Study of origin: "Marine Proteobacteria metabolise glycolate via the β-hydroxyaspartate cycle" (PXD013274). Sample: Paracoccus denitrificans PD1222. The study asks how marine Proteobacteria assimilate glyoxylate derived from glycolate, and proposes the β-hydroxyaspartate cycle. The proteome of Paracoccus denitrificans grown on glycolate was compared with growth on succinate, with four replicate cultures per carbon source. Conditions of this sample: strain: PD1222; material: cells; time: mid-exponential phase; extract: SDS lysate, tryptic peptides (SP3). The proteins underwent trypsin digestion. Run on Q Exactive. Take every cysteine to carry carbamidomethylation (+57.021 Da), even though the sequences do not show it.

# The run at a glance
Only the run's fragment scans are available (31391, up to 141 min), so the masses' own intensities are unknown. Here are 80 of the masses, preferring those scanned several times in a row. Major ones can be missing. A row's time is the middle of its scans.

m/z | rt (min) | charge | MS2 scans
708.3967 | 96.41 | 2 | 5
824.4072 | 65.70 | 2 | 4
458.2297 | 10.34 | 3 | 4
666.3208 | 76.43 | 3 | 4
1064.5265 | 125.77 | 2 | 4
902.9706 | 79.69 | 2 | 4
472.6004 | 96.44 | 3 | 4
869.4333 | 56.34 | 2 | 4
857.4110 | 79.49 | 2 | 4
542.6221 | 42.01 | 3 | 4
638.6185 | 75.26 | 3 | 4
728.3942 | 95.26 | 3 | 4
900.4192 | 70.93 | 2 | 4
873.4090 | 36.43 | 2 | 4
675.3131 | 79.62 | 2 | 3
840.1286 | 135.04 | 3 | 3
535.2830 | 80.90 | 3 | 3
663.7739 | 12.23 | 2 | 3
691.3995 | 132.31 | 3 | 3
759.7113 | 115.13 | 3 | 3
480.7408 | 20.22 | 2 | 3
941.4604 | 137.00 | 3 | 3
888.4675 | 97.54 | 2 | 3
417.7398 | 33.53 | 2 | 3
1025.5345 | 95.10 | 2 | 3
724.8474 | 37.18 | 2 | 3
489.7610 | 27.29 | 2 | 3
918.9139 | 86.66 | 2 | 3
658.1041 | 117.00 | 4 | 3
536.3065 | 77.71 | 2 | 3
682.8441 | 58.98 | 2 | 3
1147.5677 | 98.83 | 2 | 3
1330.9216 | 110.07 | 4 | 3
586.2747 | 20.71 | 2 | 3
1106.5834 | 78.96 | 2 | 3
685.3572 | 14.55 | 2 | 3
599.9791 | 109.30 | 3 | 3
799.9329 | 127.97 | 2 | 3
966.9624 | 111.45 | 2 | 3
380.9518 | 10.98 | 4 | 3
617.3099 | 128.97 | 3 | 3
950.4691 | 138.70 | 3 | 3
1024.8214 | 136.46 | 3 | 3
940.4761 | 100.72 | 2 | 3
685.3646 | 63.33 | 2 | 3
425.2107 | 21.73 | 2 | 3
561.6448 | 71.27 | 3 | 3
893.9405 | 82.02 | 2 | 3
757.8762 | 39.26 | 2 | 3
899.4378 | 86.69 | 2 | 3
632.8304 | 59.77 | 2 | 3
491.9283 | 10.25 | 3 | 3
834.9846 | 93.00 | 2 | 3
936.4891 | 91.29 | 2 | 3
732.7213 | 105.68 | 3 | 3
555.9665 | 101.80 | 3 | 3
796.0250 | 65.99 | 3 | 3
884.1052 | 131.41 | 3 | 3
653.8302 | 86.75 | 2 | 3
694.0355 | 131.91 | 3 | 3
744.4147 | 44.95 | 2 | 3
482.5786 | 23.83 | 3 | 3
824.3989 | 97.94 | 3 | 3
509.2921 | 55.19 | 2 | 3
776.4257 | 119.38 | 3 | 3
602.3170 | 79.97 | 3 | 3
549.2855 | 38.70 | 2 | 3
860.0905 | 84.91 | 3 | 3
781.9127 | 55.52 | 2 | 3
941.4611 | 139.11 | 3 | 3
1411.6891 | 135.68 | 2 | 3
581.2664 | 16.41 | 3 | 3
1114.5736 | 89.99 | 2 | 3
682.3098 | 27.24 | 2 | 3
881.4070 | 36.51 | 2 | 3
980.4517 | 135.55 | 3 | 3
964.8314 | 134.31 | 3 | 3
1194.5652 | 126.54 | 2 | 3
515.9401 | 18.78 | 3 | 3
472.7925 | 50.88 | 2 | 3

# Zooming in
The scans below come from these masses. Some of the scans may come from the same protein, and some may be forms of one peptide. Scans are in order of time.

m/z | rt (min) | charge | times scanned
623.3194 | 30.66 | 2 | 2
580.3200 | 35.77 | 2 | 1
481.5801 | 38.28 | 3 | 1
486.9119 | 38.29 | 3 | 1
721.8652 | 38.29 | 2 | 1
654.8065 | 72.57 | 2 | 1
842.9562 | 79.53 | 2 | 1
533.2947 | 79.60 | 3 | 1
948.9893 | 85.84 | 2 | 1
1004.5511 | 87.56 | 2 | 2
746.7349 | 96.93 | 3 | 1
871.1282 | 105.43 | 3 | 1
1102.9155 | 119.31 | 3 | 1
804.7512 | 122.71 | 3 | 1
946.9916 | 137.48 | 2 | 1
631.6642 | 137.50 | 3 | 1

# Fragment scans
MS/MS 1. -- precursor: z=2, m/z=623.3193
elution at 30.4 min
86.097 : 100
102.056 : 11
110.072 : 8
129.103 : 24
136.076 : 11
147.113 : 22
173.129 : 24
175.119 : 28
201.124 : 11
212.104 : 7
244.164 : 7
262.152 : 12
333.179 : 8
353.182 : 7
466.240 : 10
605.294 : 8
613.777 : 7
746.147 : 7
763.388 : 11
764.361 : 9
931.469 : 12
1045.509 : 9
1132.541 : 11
Ion assignments:
| m/z | ion |
|---|---|
| 86.10 | immonium L/I |
| 129.10 | y1-H2O |
| 173.13 | a2 |
| 147.11 | y1 |
| 931.47 | y9 |
| 763.39 | y7 |
| 201.12 | b2 |
| 102.06 | immonium E |
| 1132.54 | y12 |
| 466.24 | y9²⁺ |
| 1045.51 | y11 |
| 333.18 | y3 |
| 212.10 | GGP internal |
Likeliest peptide: LSGGPASTLEGEK
Probability correct: 0.99
From: Transcriptional regulator, GntR family (Pden_3206, A1B6Z3)

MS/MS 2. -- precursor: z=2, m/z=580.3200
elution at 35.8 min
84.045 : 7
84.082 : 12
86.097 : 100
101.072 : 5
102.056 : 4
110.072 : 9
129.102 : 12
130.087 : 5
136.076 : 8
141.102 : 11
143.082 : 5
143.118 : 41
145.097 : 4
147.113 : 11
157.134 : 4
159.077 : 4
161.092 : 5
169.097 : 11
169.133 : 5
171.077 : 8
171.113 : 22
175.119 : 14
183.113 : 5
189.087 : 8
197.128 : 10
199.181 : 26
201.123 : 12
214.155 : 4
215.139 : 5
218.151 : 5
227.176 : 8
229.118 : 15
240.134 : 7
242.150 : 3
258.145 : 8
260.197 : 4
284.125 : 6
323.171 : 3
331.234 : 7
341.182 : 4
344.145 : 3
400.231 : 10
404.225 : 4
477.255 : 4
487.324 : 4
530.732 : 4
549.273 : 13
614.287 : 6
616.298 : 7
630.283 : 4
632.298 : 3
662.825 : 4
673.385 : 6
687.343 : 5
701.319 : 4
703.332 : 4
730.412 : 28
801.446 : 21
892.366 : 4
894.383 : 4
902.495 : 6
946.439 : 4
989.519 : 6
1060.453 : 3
Ion assignments:
| m/z | ion |
|---|---|
| 86.10 | immonium L/I |
| 143.12 | a2 |
| 730.41 | y8 |
| 171.11 | b2 |
| 801.45 | y9 |
| 129.10 | y1-H2O |
| 201.12 | LS internal |
| 84.08 | immonium K-NH3 |
| 147.11 | y1 |
| 258.15 | b3 |
| 171.08 | ST-H2O internal |
| 189.09 | ST internal |
| 84.05 | immonium E-H2O |
| 240.13 | b3-H2O |
| 331.23 | y3 |
| 989.52 | y11 |
| 673.39 | y7 |
| 902.50 | y10 |
| 130.09 | y1-NH3 |
| 161.09 | ST-CO internal |
| 183.11 | LS-H2O internal |
| 260.20 | y2 |
| 341.18 | b4-H2O |
| 487.32 | y5 |
| 102.06 | immonium E |
Likeliest peptide: GLSTAGGEGVALK
Probability correct: 0.99
From: Nucleoside ABC transporter ATP-binding protein (Pden_1763, A1B2W6)

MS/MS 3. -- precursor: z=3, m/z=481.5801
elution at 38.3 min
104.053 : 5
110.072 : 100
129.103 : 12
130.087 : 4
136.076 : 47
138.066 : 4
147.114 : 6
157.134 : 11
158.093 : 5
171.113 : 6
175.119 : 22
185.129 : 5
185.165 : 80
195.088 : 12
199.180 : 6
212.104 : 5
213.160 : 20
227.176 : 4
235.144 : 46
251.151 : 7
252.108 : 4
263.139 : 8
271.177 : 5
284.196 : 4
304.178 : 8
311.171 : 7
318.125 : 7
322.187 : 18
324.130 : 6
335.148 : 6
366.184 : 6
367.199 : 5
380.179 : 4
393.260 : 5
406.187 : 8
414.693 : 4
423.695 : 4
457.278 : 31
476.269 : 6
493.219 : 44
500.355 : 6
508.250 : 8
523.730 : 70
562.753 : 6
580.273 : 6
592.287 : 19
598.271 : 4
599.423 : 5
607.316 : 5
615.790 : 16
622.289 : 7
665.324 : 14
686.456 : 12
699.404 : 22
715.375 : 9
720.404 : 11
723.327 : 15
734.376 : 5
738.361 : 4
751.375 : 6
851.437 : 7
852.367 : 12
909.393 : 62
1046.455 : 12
Ion assignments:
| m/z | ion |
|---|---|
| 110.07 | immonium H |
| 185.17 | a2 |
| 523.73 | y9²⁺ |
| 909.39 | y8 |
| 493.22 | y4 |
| 175.12 | y1 |
| 213.16 | b2 |
| 592.29 | y5 |
| 322.19 | ALH internal |
| 615.79 | y11²⁺ |
| 723.33 | y6 |
| 665.32 | y12²⁺ |
| 195.09 | HG internal |
| 1046.46 | y9 |
| 852.37 | y7 |
| 157.13 | AL-CO internal |
| 720.40 | b7 |
| 406.19 | y3 |
| 318.13 | y2-NH3 |
| 251.15 | LH internal |
| 851.44 | b8 |
| 171.11 | VA internal |
| 335.15 | y2 |
| 580.27 | y10²⁺ |
| 324.13 | HGE internal |
| 104.05 | immonium M |
| 185.13 | AL internal |
| 158.09 | y1-NH3 |
| 284.20 | b3 |
Likeliest peptide: IVALHGEMVSACR
Probability correct: 0.99
From: Transcriptional regulator, GntR family (Pden_3206, A1B6Z3)

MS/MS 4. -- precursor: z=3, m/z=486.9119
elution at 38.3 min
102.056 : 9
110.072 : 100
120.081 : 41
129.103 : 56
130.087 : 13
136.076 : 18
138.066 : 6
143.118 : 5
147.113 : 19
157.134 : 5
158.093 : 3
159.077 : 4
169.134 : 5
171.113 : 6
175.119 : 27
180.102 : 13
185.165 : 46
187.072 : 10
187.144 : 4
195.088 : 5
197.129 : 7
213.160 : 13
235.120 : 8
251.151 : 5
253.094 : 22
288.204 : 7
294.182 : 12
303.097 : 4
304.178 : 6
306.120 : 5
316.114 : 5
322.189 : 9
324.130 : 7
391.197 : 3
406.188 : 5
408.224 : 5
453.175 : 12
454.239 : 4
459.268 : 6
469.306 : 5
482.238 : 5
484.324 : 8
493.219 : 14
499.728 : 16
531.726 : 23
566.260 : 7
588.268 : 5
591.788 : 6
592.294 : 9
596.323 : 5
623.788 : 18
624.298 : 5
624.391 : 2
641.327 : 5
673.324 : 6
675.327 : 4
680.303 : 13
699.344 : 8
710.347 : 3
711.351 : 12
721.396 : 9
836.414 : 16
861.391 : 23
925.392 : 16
Relative to scan 3, this peptide measures about 16.00 Da heavier. Shared peaks include scan 3's b2, y1, y3, y4 and y5. Shifted by that mass, divided by the ion's charge: that scan's y8 to 925.39, y9²⁺ to 531.73, y10²⁺ to 588.27, y11²⁺ to 623.79, y12²⁺ to 673.32.
Ion assignments:
| m/z | ion |
|---|---|
| 110.07 | immonium H |
| 185.17 | a2 |
| 175.12 | y1 |
| 861.39 | y8-CH4SO |
| 531.73 | y9²⁺ |
| 623.79 | y11²⁺ |
| 925.39 | y8 |
| 499.73 | y9-CH4SO²⁺ |
| 493.22 | y4 |
| 213.16 | b2 |
| 592.29 | y5 |
| 102.06 | immonium E |
| 322.19 | ALH internal |
| 324.13 | HGE internal |
| 591.79 | y11-CH4SO²⁺ |
| 673.32 | y12²⁺ |
| 406.19 | y3 |
| 588.27 | y10²⁺ |
| 306.12 | HGE-H2O internal |
| 641.33 | y12-CH4SO²⁺ |
| 675.33 | y6-CH4SO |
| 158.09 | y1-NH3 |
Likeliest peptide: IVALHGEM(+15.99)VSACR
Probability correct: 0.99
From: Transcriptional regulator, GntR family (Pden_3206, A1B6Z3)

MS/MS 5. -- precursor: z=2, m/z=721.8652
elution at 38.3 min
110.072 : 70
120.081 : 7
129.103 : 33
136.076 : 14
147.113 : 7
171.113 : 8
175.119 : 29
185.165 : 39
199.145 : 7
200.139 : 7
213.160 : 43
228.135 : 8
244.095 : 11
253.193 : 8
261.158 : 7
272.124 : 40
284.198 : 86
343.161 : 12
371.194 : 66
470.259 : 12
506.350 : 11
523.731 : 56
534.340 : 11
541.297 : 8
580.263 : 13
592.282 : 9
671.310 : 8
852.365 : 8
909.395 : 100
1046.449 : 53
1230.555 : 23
Same neutral mass as scan 3, in a different charge state and at about the same time. The peaks in common include that scan's b3, y1, y5, y7, y8, y9, y9²⁺ and y10²⁺.
Ion assignments:
| m/z | ion |
|---|---|
| 909.40 | y8 |
| 284.20 | b3 |
| 110.07 | immonium H |
| 523.73 | y9²⁺ |
| 1046.45 | y9 |
| 213.16 | b2 |
| 185.17 | a2 |
| 175.12 | y1 |
| 1230.56 | y11 |
| 580.26 | y10²⁺ |
| 534.34 | b5 |
| 592.28 | y5 |
| 852.37 | y7 |
| 171.11 | VA internal |
Likeliest peptide: IVALHGEMVSACR
Probability correct: 0.99
From: Transcriptional regulator, GntR family (Pden_3206, A1B6Z3)

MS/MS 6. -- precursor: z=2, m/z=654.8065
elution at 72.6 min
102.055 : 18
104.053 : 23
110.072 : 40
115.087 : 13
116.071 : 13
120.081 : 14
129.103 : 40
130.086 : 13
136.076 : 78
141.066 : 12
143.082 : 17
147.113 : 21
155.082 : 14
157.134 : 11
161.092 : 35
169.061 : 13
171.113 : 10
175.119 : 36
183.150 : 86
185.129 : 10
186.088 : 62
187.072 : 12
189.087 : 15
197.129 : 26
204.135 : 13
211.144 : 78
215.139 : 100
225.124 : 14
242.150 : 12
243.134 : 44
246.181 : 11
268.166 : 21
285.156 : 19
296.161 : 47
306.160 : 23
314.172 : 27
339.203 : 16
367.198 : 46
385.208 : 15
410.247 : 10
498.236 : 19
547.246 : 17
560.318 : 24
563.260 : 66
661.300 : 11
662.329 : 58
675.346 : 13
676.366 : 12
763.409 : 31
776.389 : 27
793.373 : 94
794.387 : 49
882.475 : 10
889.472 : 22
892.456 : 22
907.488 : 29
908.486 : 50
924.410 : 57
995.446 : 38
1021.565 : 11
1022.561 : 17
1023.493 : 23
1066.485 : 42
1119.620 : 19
Ion assignments:
| m/z | ion |
|---|---|
| 215.14 | a2 |
| 793.37 | y7 |
| 563.26 | y5 |
| 662.33 | y6 |
| 924.41 | y8 |
| 296.16 | b3-H2O |
| 367.20 | b4-H2O |
| 243.13 | b2 |
| 1066.49 | y10 |
| 995.45 | y9 |
| 175.12 | y1 |
| 314.17 | b3 |
| 306.16 | y2 |
| 104.05 | immonium M |
| 102.06 | a1 |
| 143.08 | AA internal |
| 385.21 | b4 |
| 225.12 | b2-H2O |
| 115.09 | AA-CO internal |
| 157.13 | LA-CO internal |
| 185.13 | LA internal |
Likeliest peptide: ELAAMMVGAEMR
Probability correct: 0.99
From: Nucleoside ABC transporter ATP-binding protein (Pden_1763, A1B2W6)

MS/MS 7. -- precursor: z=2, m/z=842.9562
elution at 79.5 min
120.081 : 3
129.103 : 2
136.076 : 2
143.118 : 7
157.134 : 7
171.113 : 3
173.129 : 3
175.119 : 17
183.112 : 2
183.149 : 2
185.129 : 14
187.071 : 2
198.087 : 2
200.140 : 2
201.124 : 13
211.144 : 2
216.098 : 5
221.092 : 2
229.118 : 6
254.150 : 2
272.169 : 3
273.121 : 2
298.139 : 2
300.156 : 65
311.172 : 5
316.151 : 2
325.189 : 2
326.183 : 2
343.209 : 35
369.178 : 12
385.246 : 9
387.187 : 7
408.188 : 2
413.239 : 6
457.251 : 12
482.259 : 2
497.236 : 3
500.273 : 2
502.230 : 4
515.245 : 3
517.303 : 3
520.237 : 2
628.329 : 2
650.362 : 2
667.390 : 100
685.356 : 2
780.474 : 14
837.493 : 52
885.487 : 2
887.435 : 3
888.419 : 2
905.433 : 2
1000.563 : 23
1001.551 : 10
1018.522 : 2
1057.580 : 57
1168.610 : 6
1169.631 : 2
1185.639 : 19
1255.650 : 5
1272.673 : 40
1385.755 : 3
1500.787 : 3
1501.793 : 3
Ion assignments:
| m/z | ion |
|---|---|
| 667.39 | y6 |
| 300.16 | b3 |
| 1057.58 | y10 |
| 837.49 | y8 |
| 1272.67 | y12 |
| 343.21 | y3 |
| 1000.56 | y9 |
| 1185.64 | y11 |
| 175.12 | y1 |
| 185.13 | b2 |
| 780.47 | y7 |
| 201.12 | LS internal |
| 457.25 | y4 |
| 385.25 | a4 |
| 157.13 | a2 |
| 387.19 | ADLS internal |
| 143.12 | GL-CO internal |
| 229.12 | DL internal |
| 413.24 | b4 |
| 1168.61 | y11-NH3 |
| 1255.65 | y12-NH3 |
| 216.10 | SQ internal |
| 173.13 | LS-CO internal |
| 1501.79 | y14 M+1 |
| 1500.79 | y14 |
| 171.11 | GL internal |
| 1385.76 | y13 |
| 887.44 | b9-H2O |
| 316.15 | DLS internal |
| 628.33 | b6 |
| 187.07 | AD internal |
| 326.18 | y3-NH3 |
| 136.08 | immonium Y |
| 650.36 | y6-NH3 |
| 905.43 | b9 |
| 211.14 | LP internal |
| 183.15 | LP-CO internal |
| 325.19 | PLN internal |
| 273.12 | SQG internal |
| 221.09 | GY internal |
| 298.14 | DLS-H2O internal |
| 685.36 | b7 |
| 482.26 | b5-H2O |
| 500.27 | b5 |
| 888.42 | b9-NH3 |
| 198.09 | SQ-H2O internal |
| 1018.52 | b10 |
| 183.11 | LS-H2O internal |
Likeliest peptide: IADLSQGYGLPLNPAR
Probability correct: 0.99
From: Nucleoside ABC transporter ATP-binding protein (Pden_1763, A1B2W6)

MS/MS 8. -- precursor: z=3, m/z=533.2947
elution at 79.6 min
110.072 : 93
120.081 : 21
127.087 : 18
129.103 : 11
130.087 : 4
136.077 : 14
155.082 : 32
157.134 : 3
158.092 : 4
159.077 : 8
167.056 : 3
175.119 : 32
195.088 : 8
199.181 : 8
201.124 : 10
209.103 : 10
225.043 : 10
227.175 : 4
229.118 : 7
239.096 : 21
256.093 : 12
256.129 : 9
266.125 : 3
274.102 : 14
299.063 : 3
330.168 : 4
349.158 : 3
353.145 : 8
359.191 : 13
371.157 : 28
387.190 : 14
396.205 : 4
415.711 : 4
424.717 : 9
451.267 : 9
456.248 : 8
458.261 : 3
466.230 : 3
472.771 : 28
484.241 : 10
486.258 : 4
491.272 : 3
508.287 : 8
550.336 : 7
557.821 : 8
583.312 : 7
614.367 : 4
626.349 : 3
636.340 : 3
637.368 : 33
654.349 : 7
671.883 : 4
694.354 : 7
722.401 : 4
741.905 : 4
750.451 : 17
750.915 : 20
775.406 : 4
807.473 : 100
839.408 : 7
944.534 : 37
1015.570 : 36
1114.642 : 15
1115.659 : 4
Ion assignments:
| m/z | ion |
|---|---|
| 807.47 | y7 |
| 110.07 | immonium H |
| 944.53 | y8 |
| 1015.57 | y9 |
| 637.37 | y5 |
| 175.12 | y1 |
| 155.08 | b2 |
| 472.77 | y8²⁺ |
| 371.16 | b4 |
| 750.92 | y14²⁺ |
| 127.09 | a2 |
| 750.45 | y6 |
| 1114.64 | y10 |
| 274.10 | GTD internal |
| 136.08 | immonium Y |
| 387.19 | GTDI internal |
| 256.09 | GTD-H2O internal |
| 484.24 | b5 |
| 201.12 | LS internal |
| 209.10 | AH internal |
| 451.27 | y3 |
| 256.13 | b3 |
| 424.72 | b9²⁺ |
| 456.25 | a5 |
| 353.15 | b4-H2O |
| 508.29 | y9²⁺ |
| 195.09 | HG internal |
| 557.82 | y10²⁺ |
| 159.08 | GT internal |
| 654.35 | b7 |
| 229.12 | DI internal |
| 583.31 | b6 |
| 550.34 | y4 |
| 671.88 | y12²⁺ |
| 741.91 | y14-H2O²⁺ |
| 330.17 | TDI internal |
| 396.21 | b8²⁺ |
| 722.40 | y13²⁺ |
| 415.71 | b9-H2O²⁺ |
| 158.09 | y1-NH3 |
| 614.37 | y11²⁺ |
| 626.35 | a7 |
| 466.23 | b5-H2O |
| 636.34 | b7-H2O |
| 266.13 | AHG internal |
Likeliest peptide: PGTDIVAHGLSVYLR
Probability correct: 0.99
From: Transcriptional regulator, GntR family (Pden_3206, A1B6Z3)

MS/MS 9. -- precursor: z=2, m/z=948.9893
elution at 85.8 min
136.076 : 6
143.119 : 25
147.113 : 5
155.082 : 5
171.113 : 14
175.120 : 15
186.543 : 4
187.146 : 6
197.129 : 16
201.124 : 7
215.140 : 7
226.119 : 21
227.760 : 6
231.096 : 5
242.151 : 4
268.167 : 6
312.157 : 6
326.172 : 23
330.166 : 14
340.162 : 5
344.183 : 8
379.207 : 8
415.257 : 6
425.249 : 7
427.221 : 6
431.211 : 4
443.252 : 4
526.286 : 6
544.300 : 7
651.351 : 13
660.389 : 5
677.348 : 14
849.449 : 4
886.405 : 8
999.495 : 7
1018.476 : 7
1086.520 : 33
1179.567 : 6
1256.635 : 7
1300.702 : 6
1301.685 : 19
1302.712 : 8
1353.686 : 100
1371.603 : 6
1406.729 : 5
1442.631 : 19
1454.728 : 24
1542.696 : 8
Ion assignments:
| m/z | ion |
|---|---|
| 1353.69 | y12 |
| 1086.52 | y9 |
| 143.12 | GI-CO internal |
| 1454.73 | y13 |
| 326.17 | b3-H2O |
| 197.13 | b2-H2O |
| 175.12 | y1 |
| 330.17 | TEV internal |
| 171.11 | GI internal |
| 677.35 | y12²⁺ |
| 886.41 | y7 |
| 344.18 | b3 |
| 544.30 | b5 |
| 215.14 | b2 |
| 999.50 | y8 |
| 201.12 | VT internal |
| 1256.64 | y11 |
| 312.16 | TEV-H2O internal |
| 136.08 | immonium Y |
| 415.26 | a4 |
| 526.29 | b5-H2O |
| 427.22 | EVTP internal |
| 268.17 | PGI internal |
| 187.15 | a2 |
| 155.08 | PG internal |
| 231.10 | TE internal |
| 443.25 | b4 |
Likeliest peptide: LTEVTPGISLYGQTFDR
Probability correct: 0.99
From: GCN5-related N-acetyltransferase (Pden_2131, A1B3X9)

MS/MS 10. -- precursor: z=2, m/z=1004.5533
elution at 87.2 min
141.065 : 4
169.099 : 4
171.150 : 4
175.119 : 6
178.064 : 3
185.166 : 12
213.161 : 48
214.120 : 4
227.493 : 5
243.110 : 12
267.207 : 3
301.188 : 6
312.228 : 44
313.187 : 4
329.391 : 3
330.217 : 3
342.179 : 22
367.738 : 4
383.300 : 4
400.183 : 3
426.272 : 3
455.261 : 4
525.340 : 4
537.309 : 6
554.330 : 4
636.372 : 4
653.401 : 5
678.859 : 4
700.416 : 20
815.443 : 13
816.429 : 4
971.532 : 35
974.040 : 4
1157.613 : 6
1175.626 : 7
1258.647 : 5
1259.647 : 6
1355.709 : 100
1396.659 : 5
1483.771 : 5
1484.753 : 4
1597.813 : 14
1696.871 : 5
Ion assignments:
| m/z | ion |
|---|---|
| 1355.71 | y14 |
| 213.16 | b2 |
| 312.23 | b3 |
| 971.53 | y11 |
| 342.18 | VNQ internal |
| 700.42 | y8 |
| 1597.81 | y16 |
| 815.44 | y9 |
| 185.17 | a2 |
| 243.11 | NQ internal |
| 175.12 | y1 |
| 1259.65 | y13 M+1 |
| 1157.61 | y12 |
| 1696.87 | y17 |
| 1483.77 | y15 |
| 1258.65 | y13 |
| 653.40 | b6 |
| 313.19 | VVN internal |
| 636.37 | b6-NH3 |
| 525.34 | b5 |
| 214.12 | VN internal |
| 426.27 | LVVN internal |
Likeliest peptide: VLVVNQPTWGVDAGAAAAIR
Probability correct: 0.99
From: Nucleoside ABC transporter ATP-binding protein (Pden_1763, A1B2W6)

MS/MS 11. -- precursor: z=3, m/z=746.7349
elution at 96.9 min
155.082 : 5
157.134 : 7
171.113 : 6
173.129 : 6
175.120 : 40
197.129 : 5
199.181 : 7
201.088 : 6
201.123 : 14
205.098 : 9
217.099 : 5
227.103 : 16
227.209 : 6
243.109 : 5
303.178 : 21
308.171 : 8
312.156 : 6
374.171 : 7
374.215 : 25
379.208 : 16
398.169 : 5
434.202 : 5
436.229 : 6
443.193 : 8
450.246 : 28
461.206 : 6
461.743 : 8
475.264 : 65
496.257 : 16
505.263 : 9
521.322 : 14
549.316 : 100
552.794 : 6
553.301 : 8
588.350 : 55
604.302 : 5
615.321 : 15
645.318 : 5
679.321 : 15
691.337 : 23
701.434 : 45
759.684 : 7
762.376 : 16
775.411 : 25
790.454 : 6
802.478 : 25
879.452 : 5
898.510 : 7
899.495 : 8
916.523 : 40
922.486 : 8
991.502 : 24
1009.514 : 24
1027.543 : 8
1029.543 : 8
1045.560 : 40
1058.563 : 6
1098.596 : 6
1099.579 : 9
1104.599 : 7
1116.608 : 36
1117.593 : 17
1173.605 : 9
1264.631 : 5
Ion assignments:
| m/z | ion |
|---|---|
| 549.32 | b6 |
| 475.26 | y5 |
| 588.35 | y6 |
| 701.43 | y7 |
| 1045.56 | y10 |
| 175.12 | y1 |
| 916.52 | y9 |
| 1116.61 | y11 |
| 450.25 | b5 |
| 802.48 | y8 |
| 374.22 | y4 |
| 775.41 | b8 |
| 991.50 | b10-H2O |
| 1009.51 | b10 |
| 303.18 | y3 |
| 379.21 | b4 |
| 496.26 | b10-H2O²⁺ |
| 227.10 | PE internal |
| 201.12 | SL internal |
| 521.32 | a6 |
| 505.26 | b10²⁺ |
| 1099.58 | y11-NH3 |
| 461.74 | b9²⁺ |
| 1027.54 | y10-H2O |
| 899.50 | y9-NH3 |
| 308.17 | b3 |
| 922.49 | b9 |
| 374.17 | PEF internal |
| 1104.60 | b11-H2O |
| 898.51 | y9-H2O |
| 201.09 | AE internal |
| 1098.60 | y11-H2O |
| 552.79 | b11-H2O²⁺ |
| 461.21 | PEFS internal |
| 171.11 | b2 |
| 173.13 | SL-CO internal |
| 197.13 | VP internal |
Likeliest peptide: LGHAAVPEFSLAENTLLTAGAR
Probability correct: 0.99
From: Nucleoside ABC transporter ATP-binding protein (Pden_1763, A1B2W6)

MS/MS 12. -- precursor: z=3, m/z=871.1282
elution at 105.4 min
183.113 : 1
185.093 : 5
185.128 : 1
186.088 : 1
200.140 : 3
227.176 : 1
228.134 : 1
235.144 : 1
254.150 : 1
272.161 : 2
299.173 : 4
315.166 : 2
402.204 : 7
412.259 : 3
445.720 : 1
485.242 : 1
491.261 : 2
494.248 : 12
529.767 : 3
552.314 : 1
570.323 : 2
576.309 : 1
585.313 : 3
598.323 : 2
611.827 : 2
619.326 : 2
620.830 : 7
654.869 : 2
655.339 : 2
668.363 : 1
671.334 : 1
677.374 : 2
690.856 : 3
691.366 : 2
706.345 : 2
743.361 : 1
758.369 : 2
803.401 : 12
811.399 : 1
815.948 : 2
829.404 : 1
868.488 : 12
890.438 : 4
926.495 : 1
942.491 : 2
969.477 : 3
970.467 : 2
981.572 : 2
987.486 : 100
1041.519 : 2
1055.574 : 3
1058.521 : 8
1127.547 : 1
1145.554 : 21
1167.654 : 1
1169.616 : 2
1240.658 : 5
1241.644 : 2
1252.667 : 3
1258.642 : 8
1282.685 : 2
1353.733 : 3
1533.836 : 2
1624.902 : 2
Ion assignments:
| m/z | ion |
|---|---|
| 987.49 | y9 |
| 1145.55 | y11 |
| 494.25 | y9²⁺ |
| 803.40 | y7 |
| 1258.64 | y12 |
| 1058.52 | y10 |
| 402.20 | y7²⁺ |
| 620.83 | b13²⁺ |
| 1240.66 | b13 |
| 185.09 | PS internal |
| 299.17 | LNA internal |
| 890.44 | y8 |
| 1353.73 | b14 |
| 585.31 | b12²⁺ |
| 412.26 | ALLN internal |
| 969.48 | y9-H2O |
| 529.77 | y10²⁺ |
| 200.14 | b2 |
| 1055.57 | b11 |
| 942.49 | b10 |
| 1624.90 | b17 |
| 677.37 | b14²⁺ |
| 611.83 | b13-H2O²⁺ |
| 970.47 | y9-NH3 |
| 315.17 | b3 |
| 491.26 | y4 |
| 706.35 | y6 |
| 758.37 | b8 |
| 272.16 | SAL internal |
| 1169.62 | b12 |
| 1127.55 | y11-H2O |
| 668.36 | b14-H2O²⁺ |
| 445.72 | y8²⁺ |
| 576.31 | b12-H2O²⁺ |
| 671.33 | b7 |
| 811.40 | b9-H2O |
| 227.18 | LL internal |
| 183.11 | b2-NH3 |
| 228.13 | LN internal |
| 829.40 | b9 |
| 185.13 | AL internal |
| 254.15 | SAL-H2O internal |
| 485.24 | y9-H2O²⁺ |
| 186.09 | NA internal |
Likeliest peptide: AKDPSTASALLNALLSAPSPSQTQSR
Probability correct: 0.99
From: Transcriptional regulator, GntR family (Pden_3206, A1B6Z3)

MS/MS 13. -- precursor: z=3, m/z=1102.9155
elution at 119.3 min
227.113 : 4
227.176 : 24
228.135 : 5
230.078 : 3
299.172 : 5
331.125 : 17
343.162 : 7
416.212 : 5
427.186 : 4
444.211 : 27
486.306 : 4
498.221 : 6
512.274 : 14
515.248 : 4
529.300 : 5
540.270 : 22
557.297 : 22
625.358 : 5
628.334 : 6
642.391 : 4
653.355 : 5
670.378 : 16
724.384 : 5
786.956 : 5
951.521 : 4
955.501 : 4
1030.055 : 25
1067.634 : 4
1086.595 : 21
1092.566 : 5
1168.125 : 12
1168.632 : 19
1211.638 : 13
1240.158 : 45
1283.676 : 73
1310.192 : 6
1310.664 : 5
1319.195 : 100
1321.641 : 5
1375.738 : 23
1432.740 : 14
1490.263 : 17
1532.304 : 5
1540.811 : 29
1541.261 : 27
Ion assignments:
| m/z | ion |
|---|---|
| 1319.20 | y24²⁺ |
| 1283.68 | y23²⁺ |
| 1240.16 | y22²⁺ |
| 1540.81 | y28²⁺ |
| 444.21 | ITDN internal |
| 1030.06 | y18²⁺ |
| 227.18 | b2 |
| 1375.74 | y25²⁺ |
| 540.27 | b5-NH3 |
| 557.30 | b5 |
| 1086.60 | y19²⁺ |
| 1168.63 | y20²⁺ M+1 |
| 1490.26 | y27²⁺ |
| 331.13 | TDN internal |
| 670.38 | b6 |
| 1432.74 | y26²⁺ |
| 1211.64 | y21²⁺ |
| 1168.13 | y20²⁺ |
| 343.16 | DNL internal |
| 1310.19 | y24-H2O²⁺ |
| 228.14 | NL internal |
| 1310.66 | y24-NH3²⁺ |
| 653.36 | b6-NH3 |
| 299.17 | NLA internal |
| 529.30 | a5 |
| 724.38 | b7-NH3 |
| 486.31 | y4 |
| 230.08 | DN internal |
Likeliest peptide: IITDNLASGSYLGTEAELLQQFNVSRPTLR
Probability correct: 0.90
From: Transcriptional regulator, GntR family (Pden_3206, A1B6Z3)

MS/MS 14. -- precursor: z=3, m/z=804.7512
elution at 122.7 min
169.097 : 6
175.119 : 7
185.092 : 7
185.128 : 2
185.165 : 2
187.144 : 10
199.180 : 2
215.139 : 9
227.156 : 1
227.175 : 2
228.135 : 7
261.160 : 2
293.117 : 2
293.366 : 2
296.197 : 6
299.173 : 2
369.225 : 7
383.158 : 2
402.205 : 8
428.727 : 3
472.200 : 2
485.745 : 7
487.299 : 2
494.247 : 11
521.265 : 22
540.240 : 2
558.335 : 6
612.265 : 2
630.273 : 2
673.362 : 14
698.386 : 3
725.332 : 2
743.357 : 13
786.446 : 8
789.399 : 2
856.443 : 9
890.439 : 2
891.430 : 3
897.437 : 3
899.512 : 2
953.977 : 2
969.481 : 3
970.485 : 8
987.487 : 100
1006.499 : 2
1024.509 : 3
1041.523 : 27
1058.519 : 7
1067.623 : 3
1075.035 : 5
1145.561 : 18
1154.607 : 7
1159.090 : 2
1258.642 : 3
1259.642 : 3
Compared with scan 12, this peptide measures about 199.13 Da lighter. The peaks in common include that scan's y7²⁺, y8, y9, y9²⁺, y10, y11 and y12. Shifted by that mass: scan 12's b7 to 472.20 (b5 here), b9 to 630.27 (b7 here), b10 to 743.36 (b8 here), b11 to 856.44 (b9 here), b12 to 970.49 (b10 here).
Ion assignments:
| m/z | ion |
|---|---|
| 987.49 | y9 |
| 1041.52 | b11 |
| 1145.56 | y11 |
| 743.36 | b8 |
| 494.25 | y9²⁺ |
| 856.44 | b9 |
| 402.21 | y7²⁺ |
| 970.49 | b10 |
| 185.09 | a2 |
| 1058.52 | y10 |
| 175.12 | y1 |
| 1154.61 | b12 |
| 228.14 | LN internal |
| 169.10 | AP internal |
| 1259.64 | y12 M+1 |
| 1258.64 | y12 |
| 969.48 | y9-H2O |
| 227.18 | LL internal |
| 630.27 | b7 |
| 185.13 | AL internal |
| 612.27 | b7-H2O |
| 890.44 | y8 |
| 383.16 | b4-H2O |
| 472.20 | b5 |
| 299.17 | LNA internal |
| 199.18 | LL-CO internal |
Likeliest peptide: DPSTASALLNALLSAPSPSQTQSR
Probability correct: 0.99
From: Transcriptional regulator, GntR family (Pden_3206, A1B6Z3)

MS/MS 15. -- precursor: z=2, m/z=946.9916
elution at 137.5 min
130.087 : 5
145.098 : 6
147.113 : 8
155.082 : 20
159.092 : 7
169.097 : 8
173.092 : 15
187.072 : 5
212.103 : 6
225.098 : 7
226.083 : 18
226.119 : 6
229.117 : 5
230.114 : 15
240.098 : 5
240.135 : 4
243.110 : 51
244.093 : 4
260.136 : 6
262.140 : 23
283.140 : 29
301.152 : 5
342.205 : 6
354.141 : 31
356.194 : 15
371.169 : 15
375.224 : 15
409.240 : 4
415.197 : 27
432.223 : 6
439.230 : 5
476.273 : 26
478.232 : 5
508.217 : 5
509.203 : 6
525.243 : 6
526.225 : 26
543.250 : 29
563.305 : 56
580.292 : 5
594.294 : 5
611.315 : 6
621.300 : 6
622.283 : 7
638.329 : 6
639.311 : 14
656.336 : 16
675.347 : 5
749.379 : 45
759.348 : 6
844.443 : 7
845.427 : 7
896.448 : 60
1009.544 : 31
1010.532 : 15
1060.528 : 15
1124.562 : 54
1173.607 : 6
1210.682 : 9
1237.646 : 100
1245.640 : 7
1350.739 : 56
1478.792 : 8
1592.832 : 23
Ion assignments:
| m/z | ion |
|---|---|
| 1237.65 | y10 |
| 896.45 | y7 |
| 1350.74 | y11 |
| 563.31 | y5 |
| 1124.56 | y9 |
| 243.11 | QN internal |
| 749.38 | y6 |
| 1009.54 | y8 |
| 283.14 | b3-H2O |
| 543.25 | b5 |
| 415.20 | b4 |
| 526.23 | b5-NH3 |
| 476.27 | y4 |
| 262.14 | y2 |
| 1592.83 | y13 |
| 155.08 | b2-H2O |
| 656.34 | b6 |
| 230.11 | TQ internal |
| 173.09 | b2 |
| 375.22 | y3 |
| 371.17 | QNQ internal |
| 356.19 | NQI internal |
| 639.31 | b6-NH3 |
| 1478.79 | y12 |
| 147.11 | y1 |
| 159.09 | immonium W |
| 212.10 | TQ-H2O internal |
| 342.21 | ILD internal |
| 145.10 | a2 |
| 525.24 | b5-H2O |
| 638.33 | b6-H2O |
| 229.12 | LD internal |
| 130.09 | y1-NH3 |
| 301.15 | b3 |
Likeliest peptide: ATQNQILDIFWSTLDK
Probability correct: 0.99
From: Transcriptional regulator, GntR family (Pden_3206, A1B6Z3)

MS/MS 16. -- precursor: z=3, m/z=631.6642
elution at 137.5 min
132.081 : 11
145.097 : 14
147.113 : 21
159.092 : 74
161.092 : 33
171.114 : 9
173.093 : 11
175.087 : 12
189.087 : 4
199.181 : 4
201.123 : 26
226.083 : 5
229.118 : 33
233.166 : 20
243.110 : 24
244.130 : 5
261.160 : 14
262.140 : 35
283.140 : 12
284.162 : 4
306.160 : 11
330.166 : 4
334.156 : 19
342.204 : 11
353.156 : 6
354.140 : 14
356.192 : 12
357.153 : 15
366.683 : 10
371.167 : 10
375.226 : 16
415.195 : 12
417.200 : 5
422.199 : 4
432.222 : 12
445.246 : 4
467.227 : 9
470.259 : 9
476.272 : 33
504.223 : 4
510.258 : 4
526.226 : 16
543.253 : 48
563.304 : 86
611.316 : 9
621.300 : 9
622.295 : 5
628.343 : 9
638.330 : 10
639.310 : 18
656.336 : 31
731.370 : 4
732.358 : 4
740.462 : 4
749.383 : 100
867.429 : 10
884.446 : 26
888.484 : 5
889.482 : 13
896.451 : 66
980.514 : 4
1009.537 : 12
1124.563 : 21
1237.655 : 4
The same neutral mass as scan 15, in a different charge state and at about the same time. Shared peaks include scan 15's y3, y4, y5, y6, y7, y8, y9 and y10.
Ion assignments:
| m/z | ion |
|---|---|
| 749.38 | y6 |
| 563.30 | y5 |
| 159.09 | immonium W |
| 896.45 | y7 |
| 543.25 | b5 |
| 262.14 | y2 |
| 229.12 | LD internal |
| 161.09 | ST-CO internal |
| 476.27 | y4 |
| 656.34 | b6 |
| 201.12 | LD-CO internal |
| 884.45 | b8 |
| 243.11 | QN internal |
| 1124.56 | y9 |
| 147.11 | y1 |
| 233.17 | IF-CO internal |
| 334.16 | FW internal |
| 639.31 | b6-NH3 |
| 375.23 | y3 |
| 526.23 | b5-NH3 |
| 145.10 | a2 |
| 261.16 | IF internal |
| 1009.54 | y8 |
| 415.20 | b4 |
| 356.19 | NQI internal |
| 283.14 | b3-H2O |
| 173.09 | b2 |
| 342.20 | ILD internal |
| 306.16 | FW-CO internal |
| 867.43 | b8-NH3 |
| 371.17 | QNQ internal |
| 366.68 | y6-NH3²⁺ |
| 638.33 | b6-H2O |
| 470.26 | QILD internal |
| 628.34 | a6 |
| 244.13 | y2-H2O |
| 417.20 | STLD internal |
| 189.09 | ST internal |
| 731.37 | y6-H2O |
| 1237.66 | y10 |
| 732.36 | y6-NH3 |
| 980.51 | b9-NH3 |
| 330.17 | TLD internal |
Likeliest peptide: ATQNQILDIFWSTLDK
Probability correct: 0.99
From: Transcriptional regulator, GntR family (Pden_3206, A1B6Z3)

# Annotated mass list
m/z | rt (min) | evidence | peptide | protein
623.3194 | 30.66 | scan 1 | LSGGPASTLEGEK | Transcriptional regulator, GntR family (A1B6Z3)
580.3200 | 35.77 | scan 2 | GLSTAGGEGVALK | Nucleoside ABC transporter ATP-binding protein (A1B2W6)
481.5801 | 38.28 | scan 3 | IVALHGEMVSACR | Transcriptional regulator, GntR family (A1B6Z3)
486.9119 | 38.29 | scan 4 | IVALHGEM(+15.99)VSACR | Transcriptional regulator, GntR family (A1B6Z3)
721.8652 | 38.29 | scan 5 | IVALHGEMVSACR | Transcriptional regulator, GntR family (A1B6Z3)
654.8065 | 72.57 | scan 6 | ELAAMMVGAEMR | Nucleoside ABC transporter ATP-binding protein (A1B2W6)
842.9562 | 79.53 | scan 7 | IADLSQGYGLPLNPAR | Nucleoside ABC transporter ATP-binding protein (A1B2W6)
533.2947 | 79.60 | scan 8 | PGTDIVAHGLSVYLR | Transcriptional regulator, GntR family (A1B6Z3)
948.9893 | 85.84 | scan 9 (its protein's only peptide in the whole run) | LTEVTPGISLYGQTFDR | GCN5-related N-acetyltransferase (A1B3X9) (rests on one peptide)
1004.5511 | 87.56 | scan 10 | VLVVNQPTWGVDAGAAAAIR | Nucleoside ABC transporter ATP-binding protein (A1B2W6)
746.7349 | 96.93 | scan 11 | LGHAAVPEFSLAENTLLTAGAR | Nucleoside ABC transporter ATP-binding protein (A1B2W6)
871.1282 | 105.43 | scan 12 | AKDPSTASALLNALLSAPSPSQTQSR | Transcriptional regulator, GntR family (A1B6Z3)
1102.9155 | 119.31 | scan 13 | IITDNLASGSYLGTEAELLQQFNVSRPTLR | Transcriptional regulator, GntR family (A1B6Z3)
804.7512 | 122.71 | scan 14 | DPSTASALLNALLSAPSPSQTQSR | Transcriptional regulator, GntR family (A1B6Z3)
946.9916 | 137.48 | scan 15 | ATQNQILDIFWSTLDK | Transcriptional regulator, GntR family (A1B6Z3)
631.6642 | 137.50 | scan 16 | ATQNQILDIFWSTLDK | Transcriptional regulator, GntR family (A1B6Z3)

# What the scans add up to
- Scans 1, 3, 4, 5, 8, 12, 13, 14, 15 and 16: 7 peptides of Transcriptional regulator, GntR family (Pden_3206, A1B6Z3). These scans cover residues 17-46, 73-87, 153-181 and 190-228 of its 236 residues.
- Scans 2, 6, 7, 10 and 11: 5 peptides of Nucleoside ABC transporter ATP-binding protein (Pden_1763, A1B2W6). These scans cover residues 117-132, 227-238, 256-268, 336-357 and 416-435 of its 504 residues.